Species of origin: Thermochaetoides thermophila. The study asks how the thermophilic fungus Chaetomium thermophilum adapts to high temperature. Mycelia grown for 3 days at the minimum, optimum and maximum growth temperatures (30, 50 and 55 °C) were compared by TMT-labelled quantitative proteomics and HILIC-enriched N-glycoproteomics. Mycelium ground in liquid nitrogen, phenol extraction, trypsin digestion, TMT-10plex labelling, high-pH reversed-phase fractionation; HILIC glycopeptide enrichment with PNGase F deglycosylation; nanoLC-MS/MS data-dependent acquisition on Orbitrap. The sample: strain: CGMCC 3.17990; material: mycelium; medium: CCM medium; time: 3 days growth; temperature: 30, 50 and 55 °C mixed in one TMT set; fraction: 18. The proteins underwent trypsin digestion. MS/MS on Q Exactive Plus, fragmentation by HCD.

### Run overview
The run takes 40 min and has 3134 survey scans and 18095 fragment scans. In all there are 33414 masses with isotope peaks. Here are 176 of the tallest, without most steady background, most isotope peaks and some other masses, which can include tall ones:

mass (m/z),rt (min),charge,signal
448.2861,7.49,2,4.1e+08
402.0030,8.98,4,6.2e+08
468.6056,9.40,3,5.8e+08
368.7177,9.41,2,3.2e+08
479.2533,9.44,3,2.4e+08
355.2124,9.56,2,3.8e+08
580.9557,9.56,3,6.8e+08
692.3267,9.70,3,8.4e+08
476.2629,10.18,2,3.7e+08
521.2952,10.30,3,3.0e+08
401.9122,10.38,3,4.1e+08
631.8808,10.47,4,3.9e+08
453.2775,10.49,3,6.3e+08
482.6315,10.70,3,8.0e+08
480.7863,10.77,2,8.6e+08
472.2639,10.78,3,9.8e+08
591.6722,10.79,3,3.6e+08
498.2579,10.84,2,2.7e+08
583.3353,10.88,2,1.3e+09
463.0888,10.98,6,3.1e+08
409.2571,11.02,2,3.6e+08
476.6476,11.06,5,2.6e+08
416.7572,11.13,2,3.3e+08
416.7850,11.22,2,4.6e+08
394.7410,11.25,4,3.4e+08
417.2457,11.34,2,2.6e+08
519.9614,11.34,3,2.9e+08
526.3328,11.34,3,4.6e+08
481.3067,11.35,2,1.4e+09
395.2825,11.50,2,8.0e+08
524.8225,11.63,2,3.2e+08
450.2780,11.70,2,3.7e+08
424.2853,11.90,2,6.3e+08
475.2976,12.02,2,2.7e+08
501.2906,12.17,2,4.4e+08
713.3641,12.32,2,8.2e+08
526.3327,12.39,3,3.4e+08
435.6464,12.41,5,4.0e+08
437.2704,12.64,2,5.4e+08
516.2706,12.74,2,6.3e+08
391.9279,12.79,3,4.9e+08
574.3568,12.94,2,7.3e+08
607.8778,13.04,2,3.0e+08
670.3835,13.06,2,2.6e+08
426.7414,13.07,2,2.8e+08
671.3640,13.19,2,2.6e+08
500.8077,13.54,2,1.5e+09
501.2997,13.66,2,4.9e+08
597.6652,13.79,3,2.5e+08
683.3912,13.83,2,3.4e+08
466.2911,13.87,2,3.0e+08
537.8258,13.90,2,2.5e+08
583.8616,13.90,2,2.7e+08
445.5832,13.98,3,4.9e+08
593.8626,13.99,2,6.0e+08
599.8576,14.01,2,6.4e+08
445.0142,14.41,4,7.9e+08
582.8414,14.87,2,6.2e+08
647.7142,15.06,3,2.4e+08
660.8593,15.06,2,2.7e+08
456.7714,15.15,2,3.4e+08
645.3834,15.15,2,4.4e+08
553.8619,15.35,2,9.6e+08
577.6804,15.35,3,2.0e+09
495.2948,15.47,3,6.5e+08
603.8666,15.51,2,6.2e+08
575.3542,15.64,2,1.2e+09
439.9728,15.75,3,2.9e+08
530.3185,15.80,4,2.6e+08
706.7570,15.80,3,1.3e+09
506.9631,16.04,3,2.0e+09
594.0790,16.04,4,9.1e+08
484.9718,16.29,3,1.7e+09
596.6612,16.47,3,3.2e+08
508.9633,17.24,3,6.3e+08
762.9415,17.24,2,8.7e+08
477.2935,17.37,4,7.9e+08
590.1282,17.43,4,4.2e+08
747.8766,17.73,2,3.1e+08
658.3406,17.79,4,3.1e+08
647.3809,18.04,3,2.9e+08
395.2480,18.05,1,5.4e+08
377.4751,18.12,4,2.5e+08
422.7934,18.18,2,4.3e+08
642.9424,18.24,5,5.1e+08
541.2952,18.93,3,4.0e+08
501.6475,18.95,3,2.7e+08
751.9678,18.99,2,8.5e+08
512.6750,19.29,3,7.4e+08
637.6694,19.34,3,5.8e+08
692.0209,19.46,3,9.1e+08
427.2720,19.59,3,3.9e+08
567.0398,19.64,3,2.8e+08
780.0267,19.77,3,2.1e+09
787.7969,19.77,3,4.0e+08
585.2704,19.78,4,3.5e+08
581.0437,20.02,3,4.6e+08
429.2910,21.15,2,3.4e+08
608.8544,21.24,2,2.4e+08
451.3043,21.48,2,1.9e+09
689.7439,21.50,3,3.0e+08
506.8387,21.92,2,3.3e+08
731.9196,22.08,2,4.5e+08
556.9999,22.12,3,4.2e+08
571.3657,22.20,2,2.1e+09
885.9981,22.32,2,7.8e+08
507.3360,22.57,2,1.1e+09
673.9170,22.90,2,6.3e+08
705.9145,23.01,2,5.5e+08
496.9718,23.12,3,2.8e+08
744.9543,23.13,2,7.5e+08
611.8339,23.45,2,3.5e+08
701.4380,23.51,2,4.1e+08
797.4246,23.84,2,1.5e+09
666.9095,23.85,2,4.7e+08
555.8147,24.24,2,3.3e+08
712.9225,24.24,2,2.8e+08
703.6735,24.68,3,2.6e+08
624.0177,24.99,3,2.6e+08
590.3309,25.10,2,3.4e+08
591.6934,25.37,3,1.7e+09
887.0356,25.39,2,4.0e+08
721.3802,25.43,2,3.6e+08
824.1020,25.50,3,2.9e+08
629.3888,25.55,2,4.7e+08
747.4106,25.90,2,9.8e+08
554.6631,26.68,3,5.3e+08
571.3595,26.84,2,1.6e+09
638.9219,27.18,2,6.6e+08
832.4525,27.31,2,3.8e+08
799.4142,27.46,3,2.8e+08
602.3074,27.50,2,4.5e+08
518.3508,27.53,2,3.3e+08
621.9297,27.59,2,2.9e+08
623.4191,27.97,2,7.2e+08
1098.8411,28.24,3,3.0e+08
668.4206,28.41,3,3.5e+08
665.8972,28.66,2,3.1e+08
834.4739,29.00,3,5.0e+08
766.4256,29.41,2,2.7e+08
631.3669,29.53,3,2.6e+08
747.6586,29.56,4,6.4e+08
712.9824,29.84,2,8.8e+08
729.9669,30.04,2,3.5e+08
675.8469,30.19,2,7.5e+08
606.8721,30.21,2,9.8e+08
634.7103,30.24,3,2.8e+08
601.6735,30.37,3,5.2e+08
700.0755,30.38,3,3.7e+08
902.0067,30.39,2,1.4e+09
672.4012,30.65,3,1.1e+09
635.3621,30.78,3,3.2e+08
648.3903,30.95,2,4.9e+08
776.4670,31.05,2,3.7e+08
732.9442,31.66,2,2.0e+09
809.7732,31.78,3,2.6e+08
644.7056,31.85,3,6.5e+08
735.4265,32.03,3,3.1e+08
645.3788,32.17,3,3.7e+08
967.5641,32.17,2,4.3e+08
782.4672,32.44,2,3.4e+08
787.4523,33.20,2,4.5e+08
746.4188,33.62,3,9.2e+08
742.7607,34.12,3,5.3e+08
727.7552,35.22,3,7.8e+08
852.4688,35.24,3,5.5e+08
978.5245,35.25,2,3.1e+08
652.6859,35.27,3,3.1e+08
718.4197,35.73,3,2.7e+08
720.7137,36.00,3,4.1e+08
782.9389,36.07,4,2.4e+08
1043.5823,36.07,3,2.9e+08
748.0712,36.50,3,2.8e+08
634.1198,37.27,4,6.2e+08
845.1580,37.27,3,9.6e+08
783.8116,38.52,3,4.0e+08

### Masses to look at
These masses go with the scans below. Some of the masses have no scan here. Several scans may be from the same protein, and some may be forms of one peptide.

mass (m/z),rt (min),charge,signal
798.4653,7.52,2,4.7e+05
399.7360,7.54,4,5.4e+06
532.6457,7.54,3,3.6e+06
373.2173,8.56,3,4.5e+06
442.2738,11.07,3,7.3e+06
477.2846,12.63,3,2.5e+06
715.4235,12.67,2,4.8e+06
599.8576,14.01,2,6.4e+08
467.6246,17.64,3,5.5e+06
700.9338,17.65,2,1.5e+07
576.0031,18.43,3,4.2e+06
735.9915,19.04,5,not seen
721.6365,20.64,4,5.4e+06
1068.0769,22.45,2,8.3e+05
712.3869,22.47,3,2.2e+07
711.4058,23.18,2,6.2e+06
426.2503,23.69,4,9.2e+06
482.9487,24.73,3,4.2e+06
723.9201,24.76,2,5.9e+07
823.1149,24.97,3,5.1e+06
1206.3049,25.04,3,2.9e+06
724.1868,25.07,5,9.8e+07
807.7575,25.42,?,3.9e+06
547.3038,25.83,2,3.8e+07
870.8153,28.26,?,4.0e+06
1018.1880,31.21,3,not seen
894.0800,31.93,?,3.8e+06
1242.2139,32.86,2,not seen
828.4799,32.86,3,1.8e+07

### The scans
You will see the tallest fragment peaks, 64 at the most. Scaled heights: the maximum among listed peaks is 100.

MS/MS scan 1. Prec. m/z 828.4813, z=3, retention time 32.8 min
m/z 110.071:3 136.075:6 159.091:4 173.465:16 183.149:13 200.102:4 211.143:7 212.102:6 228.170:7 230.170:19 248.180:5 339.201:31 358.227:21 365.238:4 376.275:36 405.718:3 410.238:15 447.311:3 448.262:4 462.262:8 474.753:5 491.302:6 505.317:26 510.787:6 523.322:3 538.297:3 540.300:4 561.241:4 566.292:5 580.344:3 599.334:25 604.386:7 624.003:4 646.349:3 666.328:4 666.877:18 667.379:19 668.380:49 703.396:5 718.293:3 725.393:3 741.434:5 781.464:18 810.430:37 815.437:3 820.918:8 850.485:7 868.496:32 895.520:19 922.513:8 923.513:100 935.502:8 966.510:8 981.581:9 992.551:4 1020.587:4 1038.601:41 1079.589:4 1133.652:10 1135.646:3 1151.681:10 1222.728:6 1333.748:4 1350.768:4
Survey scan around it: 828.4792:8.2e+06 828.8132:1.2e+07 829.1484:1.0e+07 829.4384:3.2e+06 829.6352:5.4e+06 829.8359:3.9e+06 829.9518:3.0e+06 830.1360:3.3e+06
Sequence: (tmt)-QPGSPNIPIQAIGLSLYEK(tmt)
Confidence: confident
Alternatives: nothing close
Identified fragments: 923.513 [b7]; 668.380 [y3]; 1038.601 [y7]; 810.430 [b6]; 376.275 [y1]; 868.496 [y5]; 339.201 [PIQ internal]; 505.317 [y2]; 599.334 [b4]; 358.227 [b1]; 667.379 [y10-NH3 2+]; 895.520 [a7]; 230.170 [tag ion]; 781.464 [y4]; 410.238 [PIQA internal]; 183.149 [IP-CO internal]; 1133.652 [b9]; 1151.681 [y8]; 981.581 [y6]; 211.143 [IP internal]; 850.485 [y5-H2O]; 1222.728 [y9]; 212.102 [PN internal]; 136.075 [Y immonium]; 566.292 [PGSPNI internal]; 1333.748 [y10-NH3]; 200.102 [QA internal]; 523.322 [PIQAI internal]; 580.344 [PIQAIG internal]

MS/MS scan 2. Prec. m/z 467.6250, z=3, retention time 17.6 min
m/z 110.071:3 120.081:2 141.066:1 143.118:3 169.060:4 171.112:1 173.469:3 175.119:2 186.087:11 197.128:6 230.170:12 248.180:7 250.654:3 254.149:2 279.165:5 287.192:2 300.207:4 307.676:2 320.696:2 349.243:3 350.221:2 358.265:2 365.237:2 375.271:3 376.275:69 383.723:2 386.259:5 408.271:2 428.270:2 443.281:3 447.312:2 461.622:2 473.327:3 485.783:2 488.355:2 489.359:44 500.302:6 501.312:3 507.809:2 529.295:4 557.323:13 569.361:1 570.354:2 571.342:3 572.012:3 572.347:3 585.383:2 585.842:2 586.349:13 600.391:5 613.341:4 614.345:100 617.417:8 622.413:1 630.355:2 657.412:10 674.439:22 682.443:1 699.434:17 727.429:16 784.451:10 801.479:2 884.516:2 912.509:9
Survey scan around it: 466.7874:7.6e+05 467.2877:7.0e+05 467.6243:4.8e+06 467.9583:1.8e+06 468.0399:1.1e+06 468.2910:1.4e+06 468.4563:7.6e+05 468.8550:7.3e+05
Sequence: (tmt)-GVGGGGIGQIK(tmt)
Confidence: confident
Alternatives: nothing close
Identified fragments: 614.345 [b6]; 376.275 [y1]; 489.359 [y2]; 674.439 [y4]; 699.434 [a7]; 727.429 [b7]; 557.323 [b5]; 586.349 [a6]; 230.170 [tag ion]; 186.087 [GQ internal]; 784.451 [b8]; 657.412 [y4-NH3]; 912.509 [b9]; 617.417 [y3]; 500.302 [b4]; 600.391 [y3-NH3]; 386.259 [b2]; 143.118 [GI-CO internal]; 443.281 [b3]; 884.516 [a9]; 358.265 [a2]; 287.192 [b1]; 461.622 [precursor-H2O 3+]; 171.112 [GI internal]

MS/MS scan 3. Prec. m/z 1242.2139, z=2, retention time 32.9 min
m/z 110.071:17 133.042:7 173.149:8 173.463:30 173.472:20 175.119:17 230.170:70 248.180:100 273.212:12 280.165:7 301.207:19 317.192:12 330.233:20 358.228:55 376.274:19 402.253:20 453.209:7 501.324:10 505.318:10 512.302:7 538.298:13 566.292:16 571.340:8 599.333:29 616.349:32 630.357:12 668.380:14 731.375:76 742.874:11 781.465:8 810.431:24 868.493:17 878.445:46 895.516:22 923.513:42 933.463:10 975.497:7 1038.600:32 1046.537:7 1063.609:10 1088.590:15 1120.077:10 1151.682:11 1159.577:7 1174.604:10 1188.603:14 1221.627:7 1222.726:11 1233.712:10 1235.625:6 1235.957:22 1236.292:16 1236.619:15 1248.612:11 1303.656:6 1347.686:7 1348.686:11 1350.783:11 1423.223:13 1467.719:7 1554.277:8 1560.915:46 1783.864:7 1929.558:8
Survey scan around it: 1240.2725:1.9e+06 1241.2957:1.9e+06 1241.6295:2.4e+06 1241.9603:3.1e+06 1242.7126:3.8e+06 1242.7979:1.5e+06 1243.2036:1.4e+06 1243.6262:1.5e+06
The same neutral mass as scan 1, at another charge and at about the same time. Recurring here: scan 1's y1, y2, y3, y4, y5, y7, y8 and y9.
Sequence: (tmt)-QPGSPNIPIQAIGLSLYEK(tmt)
Confidence: confident
Alternatives: nothing close
Identified fragments: 230.170 [tag ion]; 358.228 [b1]; 1560.915 [y12]; 923.513 [b7]; 1038.600 [y7]; 599.333 [b4]; 810.431 [b6]; 895.516 [a7]; 330.233 [a1]; 376.274 [y1]; 868.493 [y5]; 566.292 [PGSPNI internal]; 668.380 [y3]; 1151.682 [y8]; 1350.783 [y10]; 1222.726 [y9]; 1063.609 [y18 2+]; 505.318 [y2]; 1233.712 [precursor-NH3 2+]; 781.465 [y4]; 571.340 [a4]; 453.209 [PGSPN internal]; 512.302 [b3]

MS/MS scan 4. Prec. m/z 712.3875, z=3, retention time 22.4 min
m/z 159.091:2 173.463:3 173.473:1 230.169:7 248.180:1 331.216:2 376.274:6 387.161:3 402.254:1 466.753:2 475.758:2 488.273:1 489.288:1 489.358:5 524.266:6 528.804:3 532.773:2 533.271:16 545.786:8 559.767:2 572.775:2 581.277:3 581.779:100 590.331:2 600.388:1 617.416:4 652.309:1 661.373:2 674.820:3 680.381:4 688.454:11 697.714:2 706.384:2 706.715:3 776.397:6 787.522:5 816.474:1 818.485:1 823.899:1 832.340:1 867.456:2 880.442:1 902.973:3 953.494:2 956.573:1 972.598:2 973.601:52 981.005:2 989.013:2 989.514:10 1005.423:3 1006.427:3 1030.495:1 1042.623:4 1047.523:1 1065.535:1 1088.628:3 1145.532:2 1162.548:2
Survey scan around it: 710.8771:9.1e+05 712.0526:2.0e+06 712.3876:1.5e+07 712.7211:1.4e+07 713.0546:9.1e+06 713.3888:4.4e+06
Sequence: (tmt)-TASTADRDN(deam)WVAQLK(tmt)
Confidence: confident
Alternatives: nothing close
Identified fragments: 581.779 [b9 2+]; 973.601 [y6]; 688.454 [y4]; 230.169 [tag ion]; 376.274 [y1]; 524.266 [b8 2+]; 776.397 [b6]; 489.358 [y2]; 787.522 [y5]; 617.416 [y3]; 680.381 [y9 2+]; 706.715 [precursor-NH3 3+]; 1088.628 [y7]; 387.161 [DRD internal]; 674.820 [b10 2+]; 902.973 [y14 2+]; 572.775 [b9-H2O 2+]; 331.216 [b1]; 706.384 [precursor-H2O 3+]; 1162.548 [b9]; 466.753 [b7 2+]; 661.373 [b5]; 1145.532 [b9-NH3]; 159.091 [W immonium]; 590.331 [b4]; 867.456 [y13 2+]; 489.288 [b3]; 402.254 [b2]; 823.899 [b13 2+]; 880.442 [b14 2+]; 956.573 [y6-NH3]; 1030.495 [b8-NH3]; 1047.523 [b8]; 600.388 [y3-NH3]

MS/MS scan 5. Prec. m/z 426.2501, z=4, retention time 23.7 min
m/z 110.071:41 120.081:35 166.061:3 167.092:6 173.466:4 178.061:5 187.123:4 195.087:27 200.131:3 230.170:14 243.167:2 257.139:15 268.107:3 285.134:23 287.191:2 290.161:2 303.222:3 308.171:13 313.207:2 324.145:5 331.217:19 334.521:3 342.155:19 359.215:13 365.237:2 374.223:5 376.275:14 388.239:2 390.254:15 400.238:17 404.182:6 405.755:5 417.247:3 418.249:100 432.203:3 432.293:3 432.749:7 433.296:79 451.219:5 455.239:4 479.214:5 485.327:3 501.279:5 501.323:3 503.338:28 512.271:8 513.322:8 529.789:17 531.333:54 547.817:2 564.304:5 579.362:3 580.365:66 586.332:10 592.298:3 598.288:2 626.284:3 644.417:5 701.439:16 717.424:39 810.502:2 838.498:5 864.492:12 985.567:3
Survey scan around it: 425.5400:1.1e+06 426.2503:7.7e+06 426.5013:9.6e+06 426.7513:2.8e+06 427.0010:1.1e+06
Sequence: (tmt)-TSILGHFHFGK(tmt)
Confidence: confident
Alternatives: nothing close
Identified fragments: 418.249 [b2]; 433.296 [y2]; 580.365 [y3]; 531.333 [b3]; 110.071 [H immonium]; 717.424 [y4]; 120.081 [F immonium]; 503.338 [a3]; 195.087 [GH internal]; 285.134 [HF internal]; 342.155 [GHF internal]; 331.217 [b1]; 400.238 [b2-H2O]; 529.789 [y7 2+]; 701.439 [b5]; 390.254 [a2]; 257.139 [HF-CO internal]; 230.170 [tag ion]; 376.275 [y1]; 308.171 [LGH internal]; 359.215 [y4 2+]; 864.492 [y5]; 586.332 [y8 2+]; 513.322 [b3-H2O]; 432.749 [y5 2+]; 167.092 [GH-CO internal]; 501.279 [y6 2+]; 644.417 [b4]; 479.214 [GHFH internal]; 838.498 [b6]; 455.239 [LGHF internal]; 303.222 [a1]; 432.203 [FHF internal]; 334.521 [y6 3+]; 985.567 [b7]; 810.502 [a6]

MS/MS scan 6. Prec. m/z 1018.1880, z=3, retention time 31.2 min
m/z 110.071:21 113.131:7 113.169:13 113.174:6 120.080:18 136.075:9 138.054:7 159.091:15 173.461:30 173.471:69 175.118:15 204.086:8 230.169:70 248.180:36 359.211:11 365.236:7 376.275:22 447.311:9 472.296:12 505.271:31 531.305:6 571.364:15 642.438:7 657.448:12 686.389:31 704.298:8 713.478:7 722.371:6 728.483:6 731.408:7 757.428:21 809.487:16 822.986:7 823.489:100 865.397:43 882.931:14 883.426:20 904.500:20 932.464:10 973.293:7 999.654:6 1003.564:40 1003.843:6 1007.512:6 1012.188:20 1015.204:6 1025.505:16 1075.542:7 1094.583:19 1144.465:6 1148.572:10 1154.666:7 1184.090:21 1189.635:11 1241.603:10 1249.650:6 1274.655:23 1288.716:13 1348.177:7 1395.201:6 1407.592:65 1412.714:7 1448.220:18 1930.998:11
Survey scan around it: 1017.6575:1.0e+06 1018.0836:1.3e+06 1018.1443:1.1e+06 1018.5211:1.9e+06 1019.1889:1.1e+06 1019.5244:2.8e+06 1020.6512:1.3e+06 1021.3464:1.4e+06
Sequence: (tmt)-ELVDAFVWVK(tmt)PGGESDGTSDTSAAR
Confidence: confident
Alternatives: nothing close
Identified fragments: 823.489 [b10 2+]; 230.169 [tag ion]; 1407.592 [y15]; 865.397 [y9]; 1003.564 [b7]; 505.271 [y5]; 686.389 [b4]; 1274.655 [b20 2+]; 1184.090 [y21 2+]; 757.428 [b5]; 1012.188 [precursor-H2O 3+]; 904.500 [b6]; 883.426 [y16 2+ isotope]; 1094.583 [b16 2+]; 120.080 [F immonium]; 1025.505 [y18 2+]; 159.091 [W immonium]; 175.118 [y1]; 571.364 [b3]; 882.931 [y16 2+]; 1288.716 [b9]; 472.296 [b2]; 1189.635 [b8]; 359.211 [b1]; 1148.572 [y20 2+]; 1241.603 [y22 2+]; 932.464 [y17 2+]; 704.298 [y15 2+]; 1395.201 [b23-H2O 2+]

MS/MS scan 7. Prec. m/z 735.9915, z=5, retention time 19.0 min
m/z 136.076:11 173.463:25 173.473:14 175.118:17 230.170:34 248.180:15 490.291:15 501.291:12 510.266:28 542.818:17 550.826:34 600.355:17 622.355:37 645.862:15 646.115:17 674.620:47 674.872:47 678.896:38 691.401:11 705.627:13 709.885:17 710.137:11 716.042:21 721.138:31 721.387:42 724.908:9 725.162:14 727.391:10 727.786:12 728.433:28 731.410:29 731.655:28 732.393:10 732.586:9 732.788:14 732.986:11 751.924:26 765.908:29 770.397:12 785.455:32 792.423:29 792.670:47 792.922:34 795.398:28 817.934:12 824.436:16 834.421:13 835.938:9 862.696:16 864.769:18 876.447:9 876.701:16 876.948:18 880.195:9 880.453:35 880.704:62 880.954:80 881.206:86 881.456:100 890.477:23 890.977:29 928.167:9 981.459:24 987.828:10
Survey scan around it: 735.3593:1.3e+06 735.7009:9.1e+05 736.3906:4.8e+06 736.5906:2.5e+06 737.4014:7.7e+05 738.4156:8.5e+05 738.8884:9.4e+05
Sequence: (tmt)-IQEVTGARPYADK(tmt)YGK(tmt)DDADGIDTAYR
Confidence: likely
Alternatives: nothing close
Identified fragments: 230.170 [tag ion]; 765.908 [b12 2+]; 795.398 [y7]; 510.266 [y4]; 981.459 [y9]; 716.042 [y15 3+]; 864.769 [y19 3+]; 175.118 [y1]; 542.818 [b8 2+]; 600.355 [b3]; 732.788 [precursor-NH3 5+ isotope]; 732.986 [precursor-NH3 5+ 2nd isotope]; 136.076 [Y immonium]; 732.393 [precursor-H2O 5+]; 732.586 [precursor-NH3 5+]

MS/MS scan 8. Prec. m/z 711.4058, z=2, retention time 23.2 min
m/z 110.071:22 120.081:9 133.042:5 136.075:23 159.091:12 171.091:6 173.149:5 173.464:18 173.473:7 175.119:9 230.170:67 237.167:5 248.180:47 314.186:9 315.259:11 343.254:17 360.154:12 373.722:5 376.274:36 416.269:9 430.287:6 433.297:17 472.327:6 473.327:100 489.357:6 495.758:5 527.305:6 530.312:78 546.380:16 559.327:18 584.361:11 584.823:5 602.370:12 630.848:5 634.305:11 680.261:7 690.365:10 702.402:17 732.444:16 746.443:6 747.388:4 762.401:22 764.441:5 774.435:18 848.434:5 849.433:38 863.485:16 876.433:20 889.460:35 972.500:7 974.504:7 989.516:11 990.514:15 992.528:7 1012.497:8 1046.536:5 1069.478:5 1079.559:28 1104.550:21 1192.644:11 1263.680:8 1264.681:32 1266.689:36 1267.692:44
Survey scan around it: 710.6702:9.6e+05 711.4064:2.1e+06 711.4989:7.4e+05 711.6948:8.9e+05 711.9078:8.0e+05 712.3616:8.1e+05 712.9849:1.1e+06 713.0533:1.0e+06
Sequence: (tmt)-LSEMGELGK(tmt)
Confidence: confident
Alternatives: nothing close
Identified fragments: 230.170 [tag ion]; 376.274 [y1]; 1079.559 [y8]; 876.433 [b6]; 559.327 [b3]; 343.254 [b1]; 702.402 [precursor-H2O 2+]; 433.297 [y2]; 546.380 [y3]; 732.444 [y5]; 863.485 [y6]; 989.516 [b7]; 315.259 [a1]; 690.365 [b4]; 416.269 [y2-NH3]; 992.528 [y7]; 430.287 [b2]; 848.434 [a6]; 1046.536 [b8]; 747.388 [b5]

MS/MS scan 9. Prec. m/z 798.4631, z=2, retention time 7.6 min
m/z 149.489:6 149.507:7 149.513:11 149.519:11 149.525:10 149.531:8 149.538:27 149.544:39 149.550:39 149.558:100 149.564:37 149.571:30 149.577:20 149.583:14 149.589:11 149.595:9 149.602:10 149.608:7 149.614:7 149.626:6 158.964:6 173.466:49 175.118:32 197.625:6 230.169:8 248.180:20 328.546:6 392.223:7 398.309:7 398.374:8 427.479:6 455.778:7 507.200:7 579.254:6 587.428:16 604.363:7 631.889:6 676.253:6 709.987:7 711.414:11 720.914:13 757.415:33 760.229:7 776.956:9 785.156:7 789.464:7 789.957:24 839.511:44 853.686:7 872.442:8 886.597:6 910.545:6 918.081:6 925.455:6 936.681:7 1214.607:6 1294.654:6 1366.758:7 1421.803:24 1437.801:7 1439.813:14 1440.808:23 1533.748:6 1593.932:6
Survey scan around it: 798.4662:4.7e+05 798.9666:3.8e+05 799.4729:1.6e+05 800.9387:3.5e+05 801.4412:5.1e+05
Sequence: (tmt)-K(tmt)HDAPVTVDR
Confidence: confident
Alternatives: nothing close
Identified fragments: 839.511 [b3]; 757.415 [y7]; 175.118 [y1]; 789.957 [precursor-NH3 2+]; 1421.803 [b9]; 587.428 [b1]; 711.414 [b9 2+]; 872.442 [y8]; 230.169 [tag ion]; 604.363 [b7 2+]; 789.464 [precursor-H2O 2+]; 910.545 [b4]

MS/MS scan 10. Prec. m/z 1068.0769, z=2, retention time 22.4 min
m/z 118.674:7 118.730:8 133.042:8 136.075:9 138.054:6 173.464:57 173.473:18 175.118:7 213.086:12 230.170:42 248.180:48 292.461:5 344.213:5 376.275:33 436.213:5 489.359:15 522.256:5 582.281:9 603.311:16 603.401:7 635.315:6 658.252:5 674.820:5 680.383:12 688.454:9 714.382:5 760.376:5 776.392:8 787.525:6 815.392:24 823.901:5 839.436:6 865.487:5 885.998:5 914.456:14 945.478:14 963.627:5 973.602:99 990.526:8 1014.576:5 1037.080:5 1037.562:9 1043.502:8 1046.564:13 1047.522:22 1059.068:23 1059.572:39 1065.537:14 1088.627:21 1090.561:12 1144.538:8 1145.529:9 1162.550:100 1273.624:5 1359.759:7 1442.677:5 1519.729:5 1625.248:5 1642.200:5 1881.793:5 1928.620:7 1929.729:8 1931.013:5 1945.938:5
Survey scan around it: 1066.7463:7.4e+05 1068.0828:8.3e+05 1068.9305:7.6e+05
The same neutral mass as scan 4, at another charge and at about the same time. Shared peaks include that scan's b13 2+, y1, y2, y4, y5, y6, y7 and y9 2+.
Sequence: (tmt)-TASTADRDN(deam)WVAQLK(tmt)
Confidence: confident
Alternatives: nothing close
Identified fragments: 1162.550 [b9]; 973.602 [y6]; 230.170 [tag ion]; 1059.572 [precursor-NH3 2+]; 376.275 [y1]; 815.392 [b13-NH3 2+]; 1059.068 [precursor-H2O 2+]; 1047.522 [b8]; 1088.627 [y7]; 489.359 [y2]; 680.383 [y9 2+]; 688.454 [y4]; 1145.529 [b9-NH3]; 1144.538 [b9-H2O]; 776.392 [b6]; 1359.759 [y9]; 787.525 [y5]; 823.901 [b13 2+]; 674.820 [b10 2+]

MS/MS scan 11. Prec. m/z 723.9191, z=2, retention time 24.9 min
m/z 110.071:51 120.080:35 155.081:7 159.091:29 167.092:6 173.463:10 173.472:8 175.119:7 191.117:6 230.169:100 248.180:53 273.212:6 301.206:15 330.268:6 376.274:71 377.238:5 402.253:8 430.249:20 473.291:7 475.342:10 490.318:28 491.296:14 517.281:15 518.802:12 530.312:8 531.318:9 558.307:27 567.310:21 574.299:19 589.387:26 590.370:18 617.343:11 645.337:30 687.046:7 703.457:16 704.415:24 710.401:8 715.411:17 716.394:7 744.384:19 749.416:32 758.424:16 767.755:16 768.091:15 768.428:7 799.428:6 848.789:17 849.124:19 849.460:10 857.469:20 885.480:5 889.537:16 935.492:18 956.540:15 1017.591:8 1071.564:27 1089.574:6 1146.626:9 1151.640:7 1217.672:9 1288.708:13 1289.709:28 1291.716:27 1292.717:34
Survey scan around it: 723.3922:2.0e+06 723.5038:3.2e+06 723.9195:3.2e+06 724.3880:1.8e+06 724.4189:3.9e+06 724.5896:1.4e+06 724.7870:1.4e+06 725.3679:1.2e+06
Sequence: (tmt)-AEQWLVDK(tmt)
Confidence: confident
Alternatives: nothing close
Identified fragments: 230.169 [tag ion]; 376.274 [y1]; 159.091 [W immonium]; 1071.564 [b7]; 558.307 [b3]; 857.469 [b5]; 430.249 [b2]; 744.384 [b4]; 590.370 [y3]; 715.411 [precursor-NH3 2+]; 889.537 [y5]; 703.457 [y4]; 956.540 [b6]; 301.206 [b1]; 491.296 [y2]; 1146.626 [y7]; 402.253 [a2]; 530.312 [a3]; 1017.591 [y6]; 716.394 [a4]; 473.291 [y2-H2O]; 273.212 [a1]

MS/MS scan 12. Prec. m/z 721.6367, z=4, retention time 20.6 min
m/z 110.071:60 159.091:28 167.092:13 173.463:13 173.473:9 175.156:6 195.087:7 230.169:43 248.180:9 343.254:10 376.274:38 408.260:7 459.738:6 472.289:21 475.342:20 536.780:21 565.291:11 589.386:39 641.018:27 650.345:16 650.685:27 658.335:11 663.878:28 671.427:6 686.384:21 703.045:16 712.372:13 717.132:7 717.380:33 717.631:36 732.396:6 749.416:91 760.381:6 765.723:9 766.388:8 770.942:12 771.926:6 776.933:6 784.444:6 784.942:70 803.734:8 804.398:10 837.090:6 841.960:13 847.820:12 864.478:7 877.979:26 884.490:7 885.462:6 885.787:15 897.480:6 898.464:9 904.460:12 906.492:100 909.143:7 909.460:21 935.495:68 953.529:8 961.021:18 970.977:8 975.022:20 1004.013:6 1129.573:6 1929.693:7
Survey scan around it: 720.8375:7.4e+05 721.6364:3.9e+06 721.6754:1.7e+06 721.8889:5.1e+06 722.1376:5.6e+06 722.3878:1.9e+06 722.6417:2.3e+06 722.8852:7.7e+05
Sequence: unidentified

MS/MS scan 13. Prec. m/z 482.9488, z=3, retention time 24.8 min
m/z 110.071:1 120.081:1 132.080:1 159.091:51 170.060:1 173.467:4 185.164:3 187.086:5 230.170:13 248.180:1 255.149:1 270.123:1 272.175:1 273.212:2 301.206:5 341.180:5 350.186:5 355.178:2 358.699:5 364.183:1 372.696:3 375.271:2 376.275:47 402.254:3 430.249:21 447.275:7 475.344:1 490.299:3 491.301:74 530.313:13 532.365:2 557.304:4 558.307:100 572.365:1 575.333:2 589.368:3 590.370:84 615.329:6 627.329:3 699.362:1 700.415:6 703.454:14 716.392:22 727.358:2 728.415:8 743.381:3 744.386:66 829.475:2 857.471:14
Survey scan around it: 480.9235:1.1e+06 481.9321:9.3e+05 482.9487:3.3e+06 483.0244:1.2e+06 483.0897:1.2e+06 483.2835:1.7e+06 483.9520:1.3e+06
Same neutral mass as scan 11, at another charge and at about the same time. The peaks in common include scan 11's b2, b3, b4, b5, y1, y2, y3 and y4.
Sequence: (tmt)-AEQWLVDK(tmt)
Confidence: confident
Alternatives: nothing close
Identified fragments: 558.307 [b3]; 590.370 [y3]; 491.301 [y2]; 744.386 [b4]; 159.091 [W immonium]; 376.275 [y1]; 716.392 [a4]; 430.249 [b2]; 857.471 [b5]; 703.454 [y4]; 230.170 [tag ion]; 530.313 [a3]; 301.206 [b1]; 402.254 [a2]; 829.475 [a5]; 727.358 [b4-NH3]; 273.212 [a1]; 572.365 [y3-H2O]

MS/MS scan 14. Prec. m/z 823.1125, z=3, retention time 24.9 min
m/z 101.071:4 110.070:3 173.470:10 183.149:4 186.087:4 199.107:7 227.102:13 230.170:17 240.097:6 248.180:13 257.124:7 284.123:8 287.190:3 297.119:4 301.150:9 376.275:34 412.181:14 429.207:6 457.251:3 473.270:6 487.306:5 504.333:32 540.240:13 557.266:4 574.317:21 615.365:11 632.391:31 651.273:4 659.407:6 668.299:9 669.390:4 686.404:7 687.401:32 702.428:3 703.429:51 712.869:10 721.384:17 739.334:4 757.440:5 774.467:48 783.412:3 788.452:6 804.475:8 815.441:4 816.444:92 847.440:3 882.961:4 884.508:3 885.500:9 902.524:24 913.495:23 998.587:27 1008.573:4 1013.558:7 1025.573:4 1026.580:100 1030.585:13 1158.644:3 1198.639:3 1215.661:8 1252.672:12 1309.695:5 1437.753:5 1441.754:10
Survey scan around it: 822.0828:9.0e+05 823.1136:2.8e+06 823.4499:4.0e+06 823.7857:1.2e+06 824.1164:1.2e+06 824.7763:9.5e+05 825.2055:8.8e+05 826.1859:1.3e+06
Sequence: (tmt)-GWTIEPLPEGQQQAAQQK(tmt)
Confidence: confident
Alternatives: nothing close
Identified fragments: 1026.580 [b7]; 816.444 [b5]; 703.429 [y4]; 774.467 [y5]; 376.275 [y1]; 504.333 [y2]; 687.401 [b4]; 632.391 [y3]; 998.587 [a7]; 902.524 [y6]; 913.495 [b6]; 574.317 [b3]; 721.384 [y11 2+]; 230.170 [tag ion]; 412.181 [PEGQ internal]; 227.102 [EP internal]; 540.240 [PEGQQ internal]; 1030.585 [y7]; 1252.672 [b9]; 615.365 [y3-NH3]; 1441.754 [y11]; 712.869 [y11-NH3 2+]; 668.299 [PEGQQQ internal]; 885.500 [y6-NH3]; 284.123 [PEG internal]; 1215.661 [y9]; 1013.558 [y7-NH3]; 199.107 [EP-CO internal]; 686.404 [y4-NH3]; 257.124 [QQ internal]; 659.407 [a4]; 788.452 [a5]; 473.270 [b2]; 757.440 [y5-NH3]; 487.306 [y2-NH3]; 1437.753 [b11]; 1309.695 [b10]; 186.087 [GQ internal]; 669.390 [b4-H2O]; 101.071 [Q immonium]; 1008.573 [b7-H2O]; 1158.644 [y8]; 287.190 [b1]; 1198.639 [y9-NH3]

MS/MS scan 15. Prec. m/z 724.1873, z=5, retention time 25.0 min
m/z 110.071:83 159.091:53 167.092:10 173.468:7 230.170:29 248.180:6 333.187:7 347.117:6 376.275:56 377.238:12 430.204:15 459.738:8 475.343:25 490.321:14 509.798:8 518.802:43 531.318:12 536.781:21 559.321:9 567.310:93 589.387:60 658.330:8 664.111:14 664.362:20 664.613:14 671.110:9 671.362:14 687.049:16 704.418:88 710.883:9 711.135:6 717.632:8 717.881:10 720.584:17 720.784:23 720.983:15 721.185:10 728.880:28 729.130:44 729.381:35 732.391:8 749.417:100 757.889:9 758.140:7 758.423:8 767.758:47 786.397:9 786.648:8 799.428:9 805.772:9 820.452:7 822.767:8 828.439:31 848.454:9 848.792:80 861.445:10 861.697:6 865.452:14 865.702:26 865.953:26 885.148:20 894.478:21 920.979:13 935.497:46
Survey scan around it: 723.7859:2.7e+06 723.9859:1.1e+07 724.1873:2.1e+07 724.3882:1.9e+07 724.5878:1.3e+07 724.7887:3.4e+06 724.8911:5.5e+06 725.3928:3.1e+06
Sequence: (tmt)-FIVDTGRN(deam)GK(tmt)QPTGQLEWGHWC(cam)NVK(tmt) picked at isotope +1
Confidence: probable
Alternatives: nothing close
Identified fragments: 749.417 [y4]; 567.310 [b8 2+]; 704.418 [b4]; 110.071 [H immonium]; 848.792 [b19 3+]; 589.387 [b3]; 376.275 [y1]; 159.091 [W immonium]; 767.758 [b17 3+]; 935.497 [y5]; 828.439 [y17 3+]; 230.170 [tag ion]; 475.343 [y2]; 720.784 [precursor-NH3 5+ isotope]; 536.781 [y6 2+]; 894.478 [b20 3+]; 720.584 [precursor-NH3 5+]; 687.049 [b15 3+]; 720.983 [precursor-NH3 5+ 2nd isotope]; 430.204 [DTGR internal]; 490.321 [b2]; 377.238 [b1]; 721.185 [precursor-NH3 5+ 3rd isotope]; 559.321 [b11 3+]; 732.391 [y4-NH3]; 658.330 [y8 2+]; 509.798 [b7 2+]; 459.738 [y5-NH3 2+]; 347.117 [WC(cam) internal]

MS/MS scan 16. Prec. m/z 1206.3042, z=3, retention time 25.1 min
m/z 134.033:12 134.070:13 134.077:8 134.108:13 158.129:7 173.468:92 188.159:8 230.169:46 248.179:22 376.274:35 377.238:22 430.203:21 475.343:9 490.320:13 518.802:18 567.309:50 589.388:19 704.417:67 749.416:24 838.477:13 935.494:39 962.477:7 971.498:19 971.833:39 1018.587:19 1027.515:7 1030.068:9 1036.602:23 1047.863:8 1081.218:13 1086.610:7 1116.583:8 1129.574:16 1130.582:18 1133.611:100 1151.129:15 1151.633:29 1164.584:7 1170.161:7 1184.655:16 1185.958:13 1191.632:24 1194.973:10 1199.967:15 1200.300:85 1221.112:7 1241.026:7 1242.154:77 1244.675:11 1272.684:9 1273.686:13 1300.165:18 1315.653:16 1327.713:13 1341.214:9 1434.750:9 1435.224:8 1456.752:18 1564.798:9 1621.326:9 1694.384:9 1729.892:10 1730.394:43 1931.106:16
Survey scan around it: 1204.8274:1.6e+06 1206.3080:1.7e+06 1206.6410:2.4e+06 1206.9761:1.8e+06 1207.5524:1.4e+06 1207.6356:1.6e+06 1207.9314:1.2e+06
Sequence: (tmt)-FIVDTGRN(deam)GK(tmt)QPTGQLEWGHWC(cam)NVK(tmt) picked at isotope +1
Confidence: probable
Alternatives: nothing close
Identified fragments: 1133.611 [b8]; 1200.300 [precursor-NH3 3+]; 1242.154 [y17 2+]; 704.417 [b4]; 567.309 [b8 2+]; 230.169 [tag ion]; 935.494 [y5]; 376.274 [y1]; 1151.633 [b17 2+ isotope]; 749.416 [y4]; 377.238 [b1]; 430.203 [DTGR internal]; 1018.587 [b7]; 589.388 [b3]; 1130.582 [y7 isotope]; 1456.752 [y21 2+]; 1129.574 [y7]; 1315.653 [y8]; 1199.967 [precursor-H2O 3+]; 1151.129 [b17 2+]; 838.477 [b11 2+]; 490.320 [b2]; 1341.214 [b20 2+]; 1272.684 [b19 2+]; 1030.068 [b15 2+]; 475.343 [y2]; 1116.583 [b8-NH3]; 962.477 [y14-NH3 2+]; 1086.610 [b16 2+]

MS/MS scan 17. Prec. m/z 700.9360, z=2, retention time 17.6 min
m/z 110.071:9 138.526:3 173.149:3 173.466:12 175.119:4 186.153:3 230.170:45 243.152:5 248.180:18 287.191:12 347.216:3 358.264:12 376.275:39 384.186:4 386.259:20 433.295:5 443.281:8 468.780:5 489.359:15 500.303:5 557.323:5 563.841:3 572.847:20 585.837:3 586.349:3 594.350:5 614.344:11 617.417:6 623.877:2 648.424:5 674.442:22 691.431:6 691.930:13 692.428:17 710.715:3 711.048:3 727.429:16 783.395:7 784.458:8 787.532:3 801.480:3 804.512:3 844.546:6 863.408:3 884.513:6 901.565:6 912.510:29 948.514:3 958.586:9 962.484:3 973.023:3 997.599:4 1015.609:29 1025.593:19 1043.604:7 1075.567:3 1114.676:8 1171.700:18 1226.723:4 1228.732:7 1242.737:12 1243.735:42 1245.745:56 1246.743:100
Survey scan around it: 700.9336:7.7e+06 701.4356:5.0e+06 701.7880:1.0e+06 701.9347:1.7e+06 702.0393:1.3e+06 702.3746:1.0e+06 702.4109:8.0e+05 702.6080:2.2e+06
The same neutral mass as scan 2, in a different charge state and at about the same time. Recurring here: that scan's b6, b7, b8, b9, y1, y2, y3 and y4.
Sequence: (tmt)-GVGGGGIGQIK(tmt)
Confidence: confident
Alternatives: nothing close
Identified fragments: 230.170 [tag ion]; 376.275 [y1]; 1015.609 [y9]; 912.510 [b9]; 674.442 [y4]; 386.259 [b2]; 1025.593 [b10]; 692.428 [precursor-NH3 2+]; 727.429 [b7]; 489.359 [y2]; 691.930 [precursor-H2O 2+]; 358.264 [a2]; 287.191 [b1]; 614.344 [b6]; 958.586 [y8]; 784.458 [b8]; 1114.676 [y10]; 443.281 [b3]; 617.417 [y3]; 901.565 [y7]; 884.513 [a9]; 844.546 [y6]; 557.323 [b5]; 500.303 [b4]; 997.599 [a10]; 586.349 [a6]

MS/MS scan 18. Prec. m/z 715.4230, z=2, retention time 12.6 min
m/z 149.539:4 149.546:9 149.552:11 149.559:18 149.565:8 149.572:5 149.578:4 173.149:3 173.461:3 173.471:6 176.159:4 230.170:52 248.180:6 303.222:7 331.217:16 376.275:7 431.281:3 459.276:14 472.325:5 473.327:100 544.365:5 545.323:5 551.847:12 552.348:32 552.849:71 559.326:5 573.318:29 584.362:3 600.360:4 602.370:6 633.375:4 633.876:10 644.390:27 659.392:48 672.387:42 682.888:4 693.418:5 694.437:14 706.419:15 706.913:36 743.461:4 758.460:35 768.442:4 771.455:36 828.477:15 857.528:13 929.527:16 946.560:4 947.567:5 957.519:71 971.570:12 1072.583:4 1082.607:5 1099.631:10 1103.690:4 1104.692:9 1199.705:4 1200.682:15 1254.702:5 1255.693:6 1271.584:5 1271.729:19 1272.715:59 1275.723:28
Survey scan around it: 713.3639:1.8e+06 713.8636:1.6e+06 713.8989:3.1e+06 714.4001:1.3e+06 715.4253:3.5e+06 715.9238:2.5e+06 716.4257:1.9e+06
Sequence: (tmt)-TQNVVGEPK(tmt)
Confidence: confident
Alternatives: nothing close
Identified fragments: 473.327 [y2]; 957.519 [b7]; 230.170 [tag ion]; 659.392 [y4]; 672.387 [b4]; 706.913 [precursor-NH3 2+]; 771.455 [b5]; 758.460 [y5]; 573.318 [b3]; 644.390 [a4]; 929.527 [a7]; 331.217 [b1]; 706.419 [precursor-H2O 2+]; 828.477 [b6]; 459.276 [b2]; 857.528 [y6]; 971.570 [y7]; 1099.631 [y8]; 376.275 [y1]; 303.222 [a1]; 602.370 [y3]; 1082.607 [y8-NH3]; 545.323 [a3]; 743.461 [a5]; 584.362 [y3-H2O]; 431.281 [a2]

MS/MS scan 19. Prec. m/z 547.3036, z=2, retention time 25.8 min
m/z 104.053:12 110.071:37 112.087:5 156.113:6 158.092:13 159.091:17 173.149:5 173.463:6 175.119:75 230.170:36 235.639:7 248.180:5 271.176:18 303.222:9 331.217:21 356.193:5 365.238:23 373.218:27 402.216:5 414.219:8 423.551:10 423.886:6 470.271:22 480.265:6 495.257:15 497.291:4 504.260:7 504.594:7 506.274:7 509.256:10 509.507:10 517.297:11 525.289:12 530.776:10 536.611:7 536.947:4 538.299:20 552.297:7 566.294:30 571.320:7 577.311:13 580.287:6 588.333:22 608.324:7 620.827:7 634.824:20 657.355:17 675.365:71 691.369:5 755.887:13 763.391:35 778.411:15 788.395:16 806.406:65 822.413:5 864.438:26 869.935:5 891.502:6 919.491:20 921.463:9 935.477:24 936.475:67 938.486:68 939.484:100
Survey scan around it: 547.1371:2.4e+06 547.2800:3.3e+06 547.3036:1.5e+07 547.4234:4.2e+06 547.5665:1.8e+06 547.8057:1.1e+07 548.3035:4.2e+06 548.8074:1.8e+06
Sequence: (tmt)-TWASMLR
Confidence: confident
Alternatives: nothing close
Identified fragments: 175.119 [y1]; 675.365 [b4]; 806.406 [b5]; 230.170 [tag ion]; 763.391 [y6]; 588.333 [b3]; 331.217 [b1]; 919.491 [b6]; 538.299 [precursor-H2O 2+]; 271.176 [y2-NH3]; 159.091 [W immonium]; 657.355 [b4-H2O]; 788.395 [b5-H2O]; 778.411 [a5]; 577.311 [y5]; 158.092 [y1-NH3]; 104.053 [M immonium]; 517.297 [b2]; 303.222 [a1]; 506.274 [y4]; 112.087 [R-NH3 immonium]; 402.216 [y3-NH3]

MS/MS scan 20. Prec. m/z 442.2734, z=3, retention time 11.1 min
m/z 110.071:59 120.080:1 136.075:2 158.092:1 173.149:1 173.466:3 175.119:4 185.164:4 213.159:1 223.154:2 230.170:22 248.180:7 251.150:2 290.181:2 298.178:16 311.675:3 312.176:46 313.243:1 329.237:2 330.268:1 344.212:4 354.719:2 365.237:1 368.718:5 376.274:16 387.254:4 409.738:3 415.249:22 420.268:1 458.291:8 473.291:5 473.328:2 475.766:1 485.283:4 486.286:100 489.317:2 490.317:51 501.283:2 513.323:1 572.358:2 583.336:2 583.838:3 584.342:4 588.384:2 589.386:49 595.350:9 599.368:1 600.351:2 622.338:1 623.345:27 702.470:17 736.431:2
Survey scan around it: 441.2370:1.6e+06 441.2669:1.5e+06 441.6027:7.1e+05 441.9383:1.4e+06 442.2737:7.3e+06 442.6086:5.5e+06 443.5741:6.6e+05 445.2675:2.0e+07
Sequence: (tmt)-NAAHLVNK(tmt)
Confidence: confident
Alternatives: nothing close
Identified fragments: 486.286 [b3]; 110.071 [H immonium]; 490.317 [y2]; 589.386 [y3]; 312.176 [b4 2+]; 623.345 [b4]; 230.170 [tag ion]; 415.249 [b2]; 702.470 [y4]; 376.274 [y1]; 595.350 [a4]; 458.291 [a3]; 473.291 [y2-NH3]; 368.718 [b5 2+]; 185.164 [LV-CO internal]; 344.212 [b1]; 387.254 [a2]; 409.738 [b6-NH3 2+]; 736.431 [b5]; 223.154 [HL-CO internal]; 572.358 [y3-NH3]; 251.150 [HL internal]; 213.159 [LV internal]; 420.268 [y5 2+]

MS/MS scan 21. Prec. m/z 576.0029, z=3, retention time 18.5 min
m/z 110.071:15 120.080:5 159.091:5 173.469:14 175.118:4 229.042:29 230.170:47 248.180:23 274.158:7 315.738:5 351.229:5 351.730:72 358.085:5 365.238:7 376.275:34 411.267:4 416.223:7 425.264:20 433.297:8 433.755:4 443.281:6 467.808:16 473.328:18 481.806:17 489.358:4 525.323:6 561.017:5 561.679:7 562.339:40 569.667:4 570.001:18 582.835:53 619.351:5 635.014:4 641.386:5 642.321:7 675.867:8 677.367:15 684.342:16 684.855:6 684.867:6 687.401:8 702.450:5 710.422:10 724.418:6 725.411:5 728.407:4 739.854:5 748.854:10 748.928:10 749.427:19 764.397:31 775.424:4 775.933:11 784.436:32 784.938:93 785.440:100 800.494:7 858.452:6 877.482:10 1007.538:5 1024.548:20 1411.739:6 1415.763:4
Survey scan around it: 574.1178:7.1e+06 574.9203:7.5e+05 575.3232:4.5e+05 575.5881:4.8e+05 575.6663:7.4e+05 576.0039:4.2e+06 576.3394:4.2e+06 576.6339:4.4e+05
Sequence: (tmt)-K(tmt)DFLSDGEK(tmt)
Confidence: confident
Alternatives: nothing close
Identified fragments: 351.730 [b2 2+]; 582.835 [b6 2+]; 230.170 [tag ion]; 562.339 [y3]; 376.275 [y1]; 764.397 [y5]; 425.264 [b3 2+]; 1024.548 [y7]; 570.001 [precursor-H2O 3+]; 481.806 [b4 2+]; 677.367 [y4]; 877.482 [y6]; 675.867 [b8 2+]; 525.323 [b5 2+]; 702.450 [b2]; 120.080 [F immonium]

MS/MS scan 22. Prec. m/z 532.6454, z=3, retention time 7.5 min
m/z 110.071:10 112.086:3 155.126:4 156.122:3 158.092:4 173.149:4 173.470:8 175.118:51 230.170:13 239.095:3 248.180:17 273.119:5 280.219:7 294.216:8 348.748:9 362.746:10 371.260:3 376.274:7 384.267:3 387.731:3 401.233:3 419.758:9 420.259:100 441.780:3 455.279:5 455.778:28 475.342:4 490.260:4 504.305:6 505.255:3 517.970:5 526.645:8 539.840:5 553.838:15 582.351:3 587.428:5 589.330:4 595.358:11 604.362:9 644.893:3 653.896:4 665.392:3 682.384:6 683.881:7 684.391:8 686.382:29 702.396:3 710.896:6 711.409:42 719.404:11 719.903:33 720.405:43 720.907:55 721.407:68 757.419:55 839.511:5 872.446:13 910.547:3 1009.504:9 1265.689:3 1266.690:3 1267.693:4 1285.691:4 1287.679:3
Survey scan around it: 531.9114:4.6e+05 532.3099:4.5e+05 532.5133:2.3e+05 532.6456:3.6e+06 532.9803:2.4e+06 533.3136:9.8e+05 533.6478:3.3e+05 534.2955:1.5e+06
Same neutral mass as scan 9, in a different charge state and at about the same time. Recurring here: that scan's b1, b3, b4, b7 2+, b9 2+, y1, y7 and y8.
Sequence: (tmt)-K(tmt)HDAPVTVDR
Confidence: confident
Alternatives: nothing close
Identified fragments: 420.259 [b3 2+]; 757.419 [y7]; 175.118 [y1]; 711.409 [b9 2+]; 686.382 [y6]; 455.778 [b4 2+]; 553.838 [b6 2+]; 230.170 [tag ion]; 872.446 [y8]; 595.358 [b7-H2O 2+]; 110.071 [H immonium]; 362.746 [b2 2+]; 1009.504 [y9]; 604.362 [b7 2+]; 294.216 [b1 2+]; 526.645 [precursor-H2O 3+]; 504.305 [b5 2+]; 839.511 [b3]; 273.119 [y2-NH3]; 587.428 [b1]; 158.092 [y1-NH3]; 490.260 [y4]; 653.896 [b8 2+]; 589.330 [y5]; 505.255 [y9 2+]; 644.893 [b8-H2O 2+]; 910.547 [b4]; 112.086 [R-NH3 immonium]

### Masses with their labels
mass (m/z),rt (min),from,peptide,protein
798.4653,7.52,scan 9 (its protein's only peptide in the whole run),(tmt)-K(tmt)HDAPVTVDR,tRNA pseudouridine(55) synthase (G0SE35) (rests on one peptide)
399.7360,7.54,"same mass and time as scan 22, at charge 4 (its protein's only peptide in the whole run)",(tmt)-K(tmt)HDAPVTVDR,tRNA pseudouridine(55) synthase (G0SE35) (rests on one peptide)
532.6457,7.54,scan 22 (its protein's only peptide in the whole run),(tmt)-K(tmt)HDAPVTVDR,tRNA pseudouridine(55) synthase (G0SE35) (rests on one peptide)
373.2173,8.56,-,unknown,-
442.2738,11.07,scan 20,(tmt)-NAAHLVNK(tmt),ALA1
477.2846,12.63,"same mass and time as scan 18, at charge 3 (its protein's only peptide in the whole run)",(tmt)-TQNVVGEPK(tmt),Mating factor A secretion protein STE6-like protein (G0S4D2) (rests on one peptide)
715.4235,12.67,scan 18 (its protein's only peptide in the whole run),(tmt)-TQNVVGEPK(tmt),Mating factor A secretion protein STE6-like protein (G0S4D2) (rests on one peptide)
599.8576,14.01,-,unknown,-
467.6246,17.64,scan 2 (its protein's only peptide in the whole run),(tmt)-GVGGGGIGQIK(tmt),Serine/threonine-protein kinase-like protein (G0SC09) (rests on one peptide)
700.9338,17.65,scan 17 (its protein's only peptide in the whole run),(tmt)-GVGGGGIGQIK(tmt),Serine/threonine-protein kinase-like protein (G0SC09) (rests on one peptide)
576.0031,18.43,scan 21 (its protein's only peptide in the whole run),(tmt)-K(tmt)DFLSDGEK(tmt),ATP-dependent (S)-NAD(P)H-hydrate dehydratase (G0SHQ7) (rests on one peptide)
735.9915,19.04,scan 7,(tmt)-IQEVTGARPYADK(tmt)YGK(tmt)DDADGIDTAYR (uncertain),"ALA1, if the peptide is right"
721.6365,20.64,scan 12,unknown,-
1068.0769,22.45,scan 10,(tmt)-TASTADRDN(deam)WVAQLK(tmt),Meiotic expression up-regulated protein 6 PH domain-containing protein (G0SHV9)
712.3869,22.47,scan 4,(tmt)-TASTADRDN(deam)WVAQLK(tmt),Meiotic expression up-regulated protein 6 PH domain-containing protein (G0SHV9)
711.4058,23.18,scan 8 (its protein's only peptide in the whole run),(tmt)-LSEMGELGK(tmt),Chloride channel protein (G0S6F2) (rests on one peptide)
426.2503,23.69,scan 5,(tmt)-TSILGHFHFGK(tmt),Meiotic expression up-regulated protein 6 PH domain-containing protein (G0SHV9)
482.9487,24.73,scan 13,(tmt)-AEQWLVDK(tmt),ALA1
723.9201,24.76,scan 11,(tmt)-AEQWLVDK(tmt),ALA1
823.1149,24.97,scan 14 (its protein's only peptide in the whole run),(tmt)-GWTIEPLPEGQQQAAQQK(tmt),GH18 domain-containing protein (G0SG65) (rests on one peptide)
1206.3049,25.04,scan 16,(tmt)-FIVDTGRN(deam)GK(tmt)QPTGQLEWGHWC(cam)NVK(tmt) picked at isotope +1,Glucanase (G0SD43)
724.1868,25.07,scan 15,(tmt)-FIVDTGRN(deam)GK(tmt)QPTGQLEWGHWC(cam)NVK(tmt) picked at isotope +1,Glucanase (G0SD43)
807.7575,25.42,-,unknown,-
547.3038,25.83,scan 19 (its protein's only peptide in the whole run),(tmt)-TWASMLR,RNA polymerase II degradation factor 1 (G0S6P4) (rests on one peptide)
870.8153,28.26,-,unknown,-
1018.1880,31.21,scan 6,(tmt)-ELVDAFVWVK(tmt)PGGESDGTSDTSAAR,Glucanase (G0SD43)
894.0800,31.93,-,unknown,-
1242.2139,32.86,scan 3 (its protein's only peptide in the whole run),(tmt)-QPGSPNIPIQAIGLSLYEK(tmt),Xanthine phosphoribosyltransferase-like protein (G0S983) (rests on one peptide)
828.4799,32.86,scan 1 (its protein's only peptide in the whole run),(tmt)-QPGSPNIPIQAIGLSLYEK(tmt),Xanthine phosphoribosyltransferase-like protein (G0S983) (rests on one peptide)

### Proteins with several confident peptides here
- Scans 4, 5 and 10: 2 peptides of Meiotic expression up-regulated protein 6 PH domain-containing protein (CTHT_0073550, G0SHV9, Chaetomium thermophilum). These scans cover residues 181-195 and 380-390 of its 578 residues.
- Scans 6, 15 and 16: 2 peptides of Glucanase (CTHT_0050750, G0SD43, Chaetomium thermophilum). These scans cover residues 377-401 and 416-440 of its 476 residues.
- Scans 11, 13 and 20: 2 peptides of Alanine--tRNA ligase (ALA1, G0SF58, Chaetomium thermophilum). These scans cover residues 346-353 and 1092-1099 of its 1105 residues. Scan 7 may belong here too.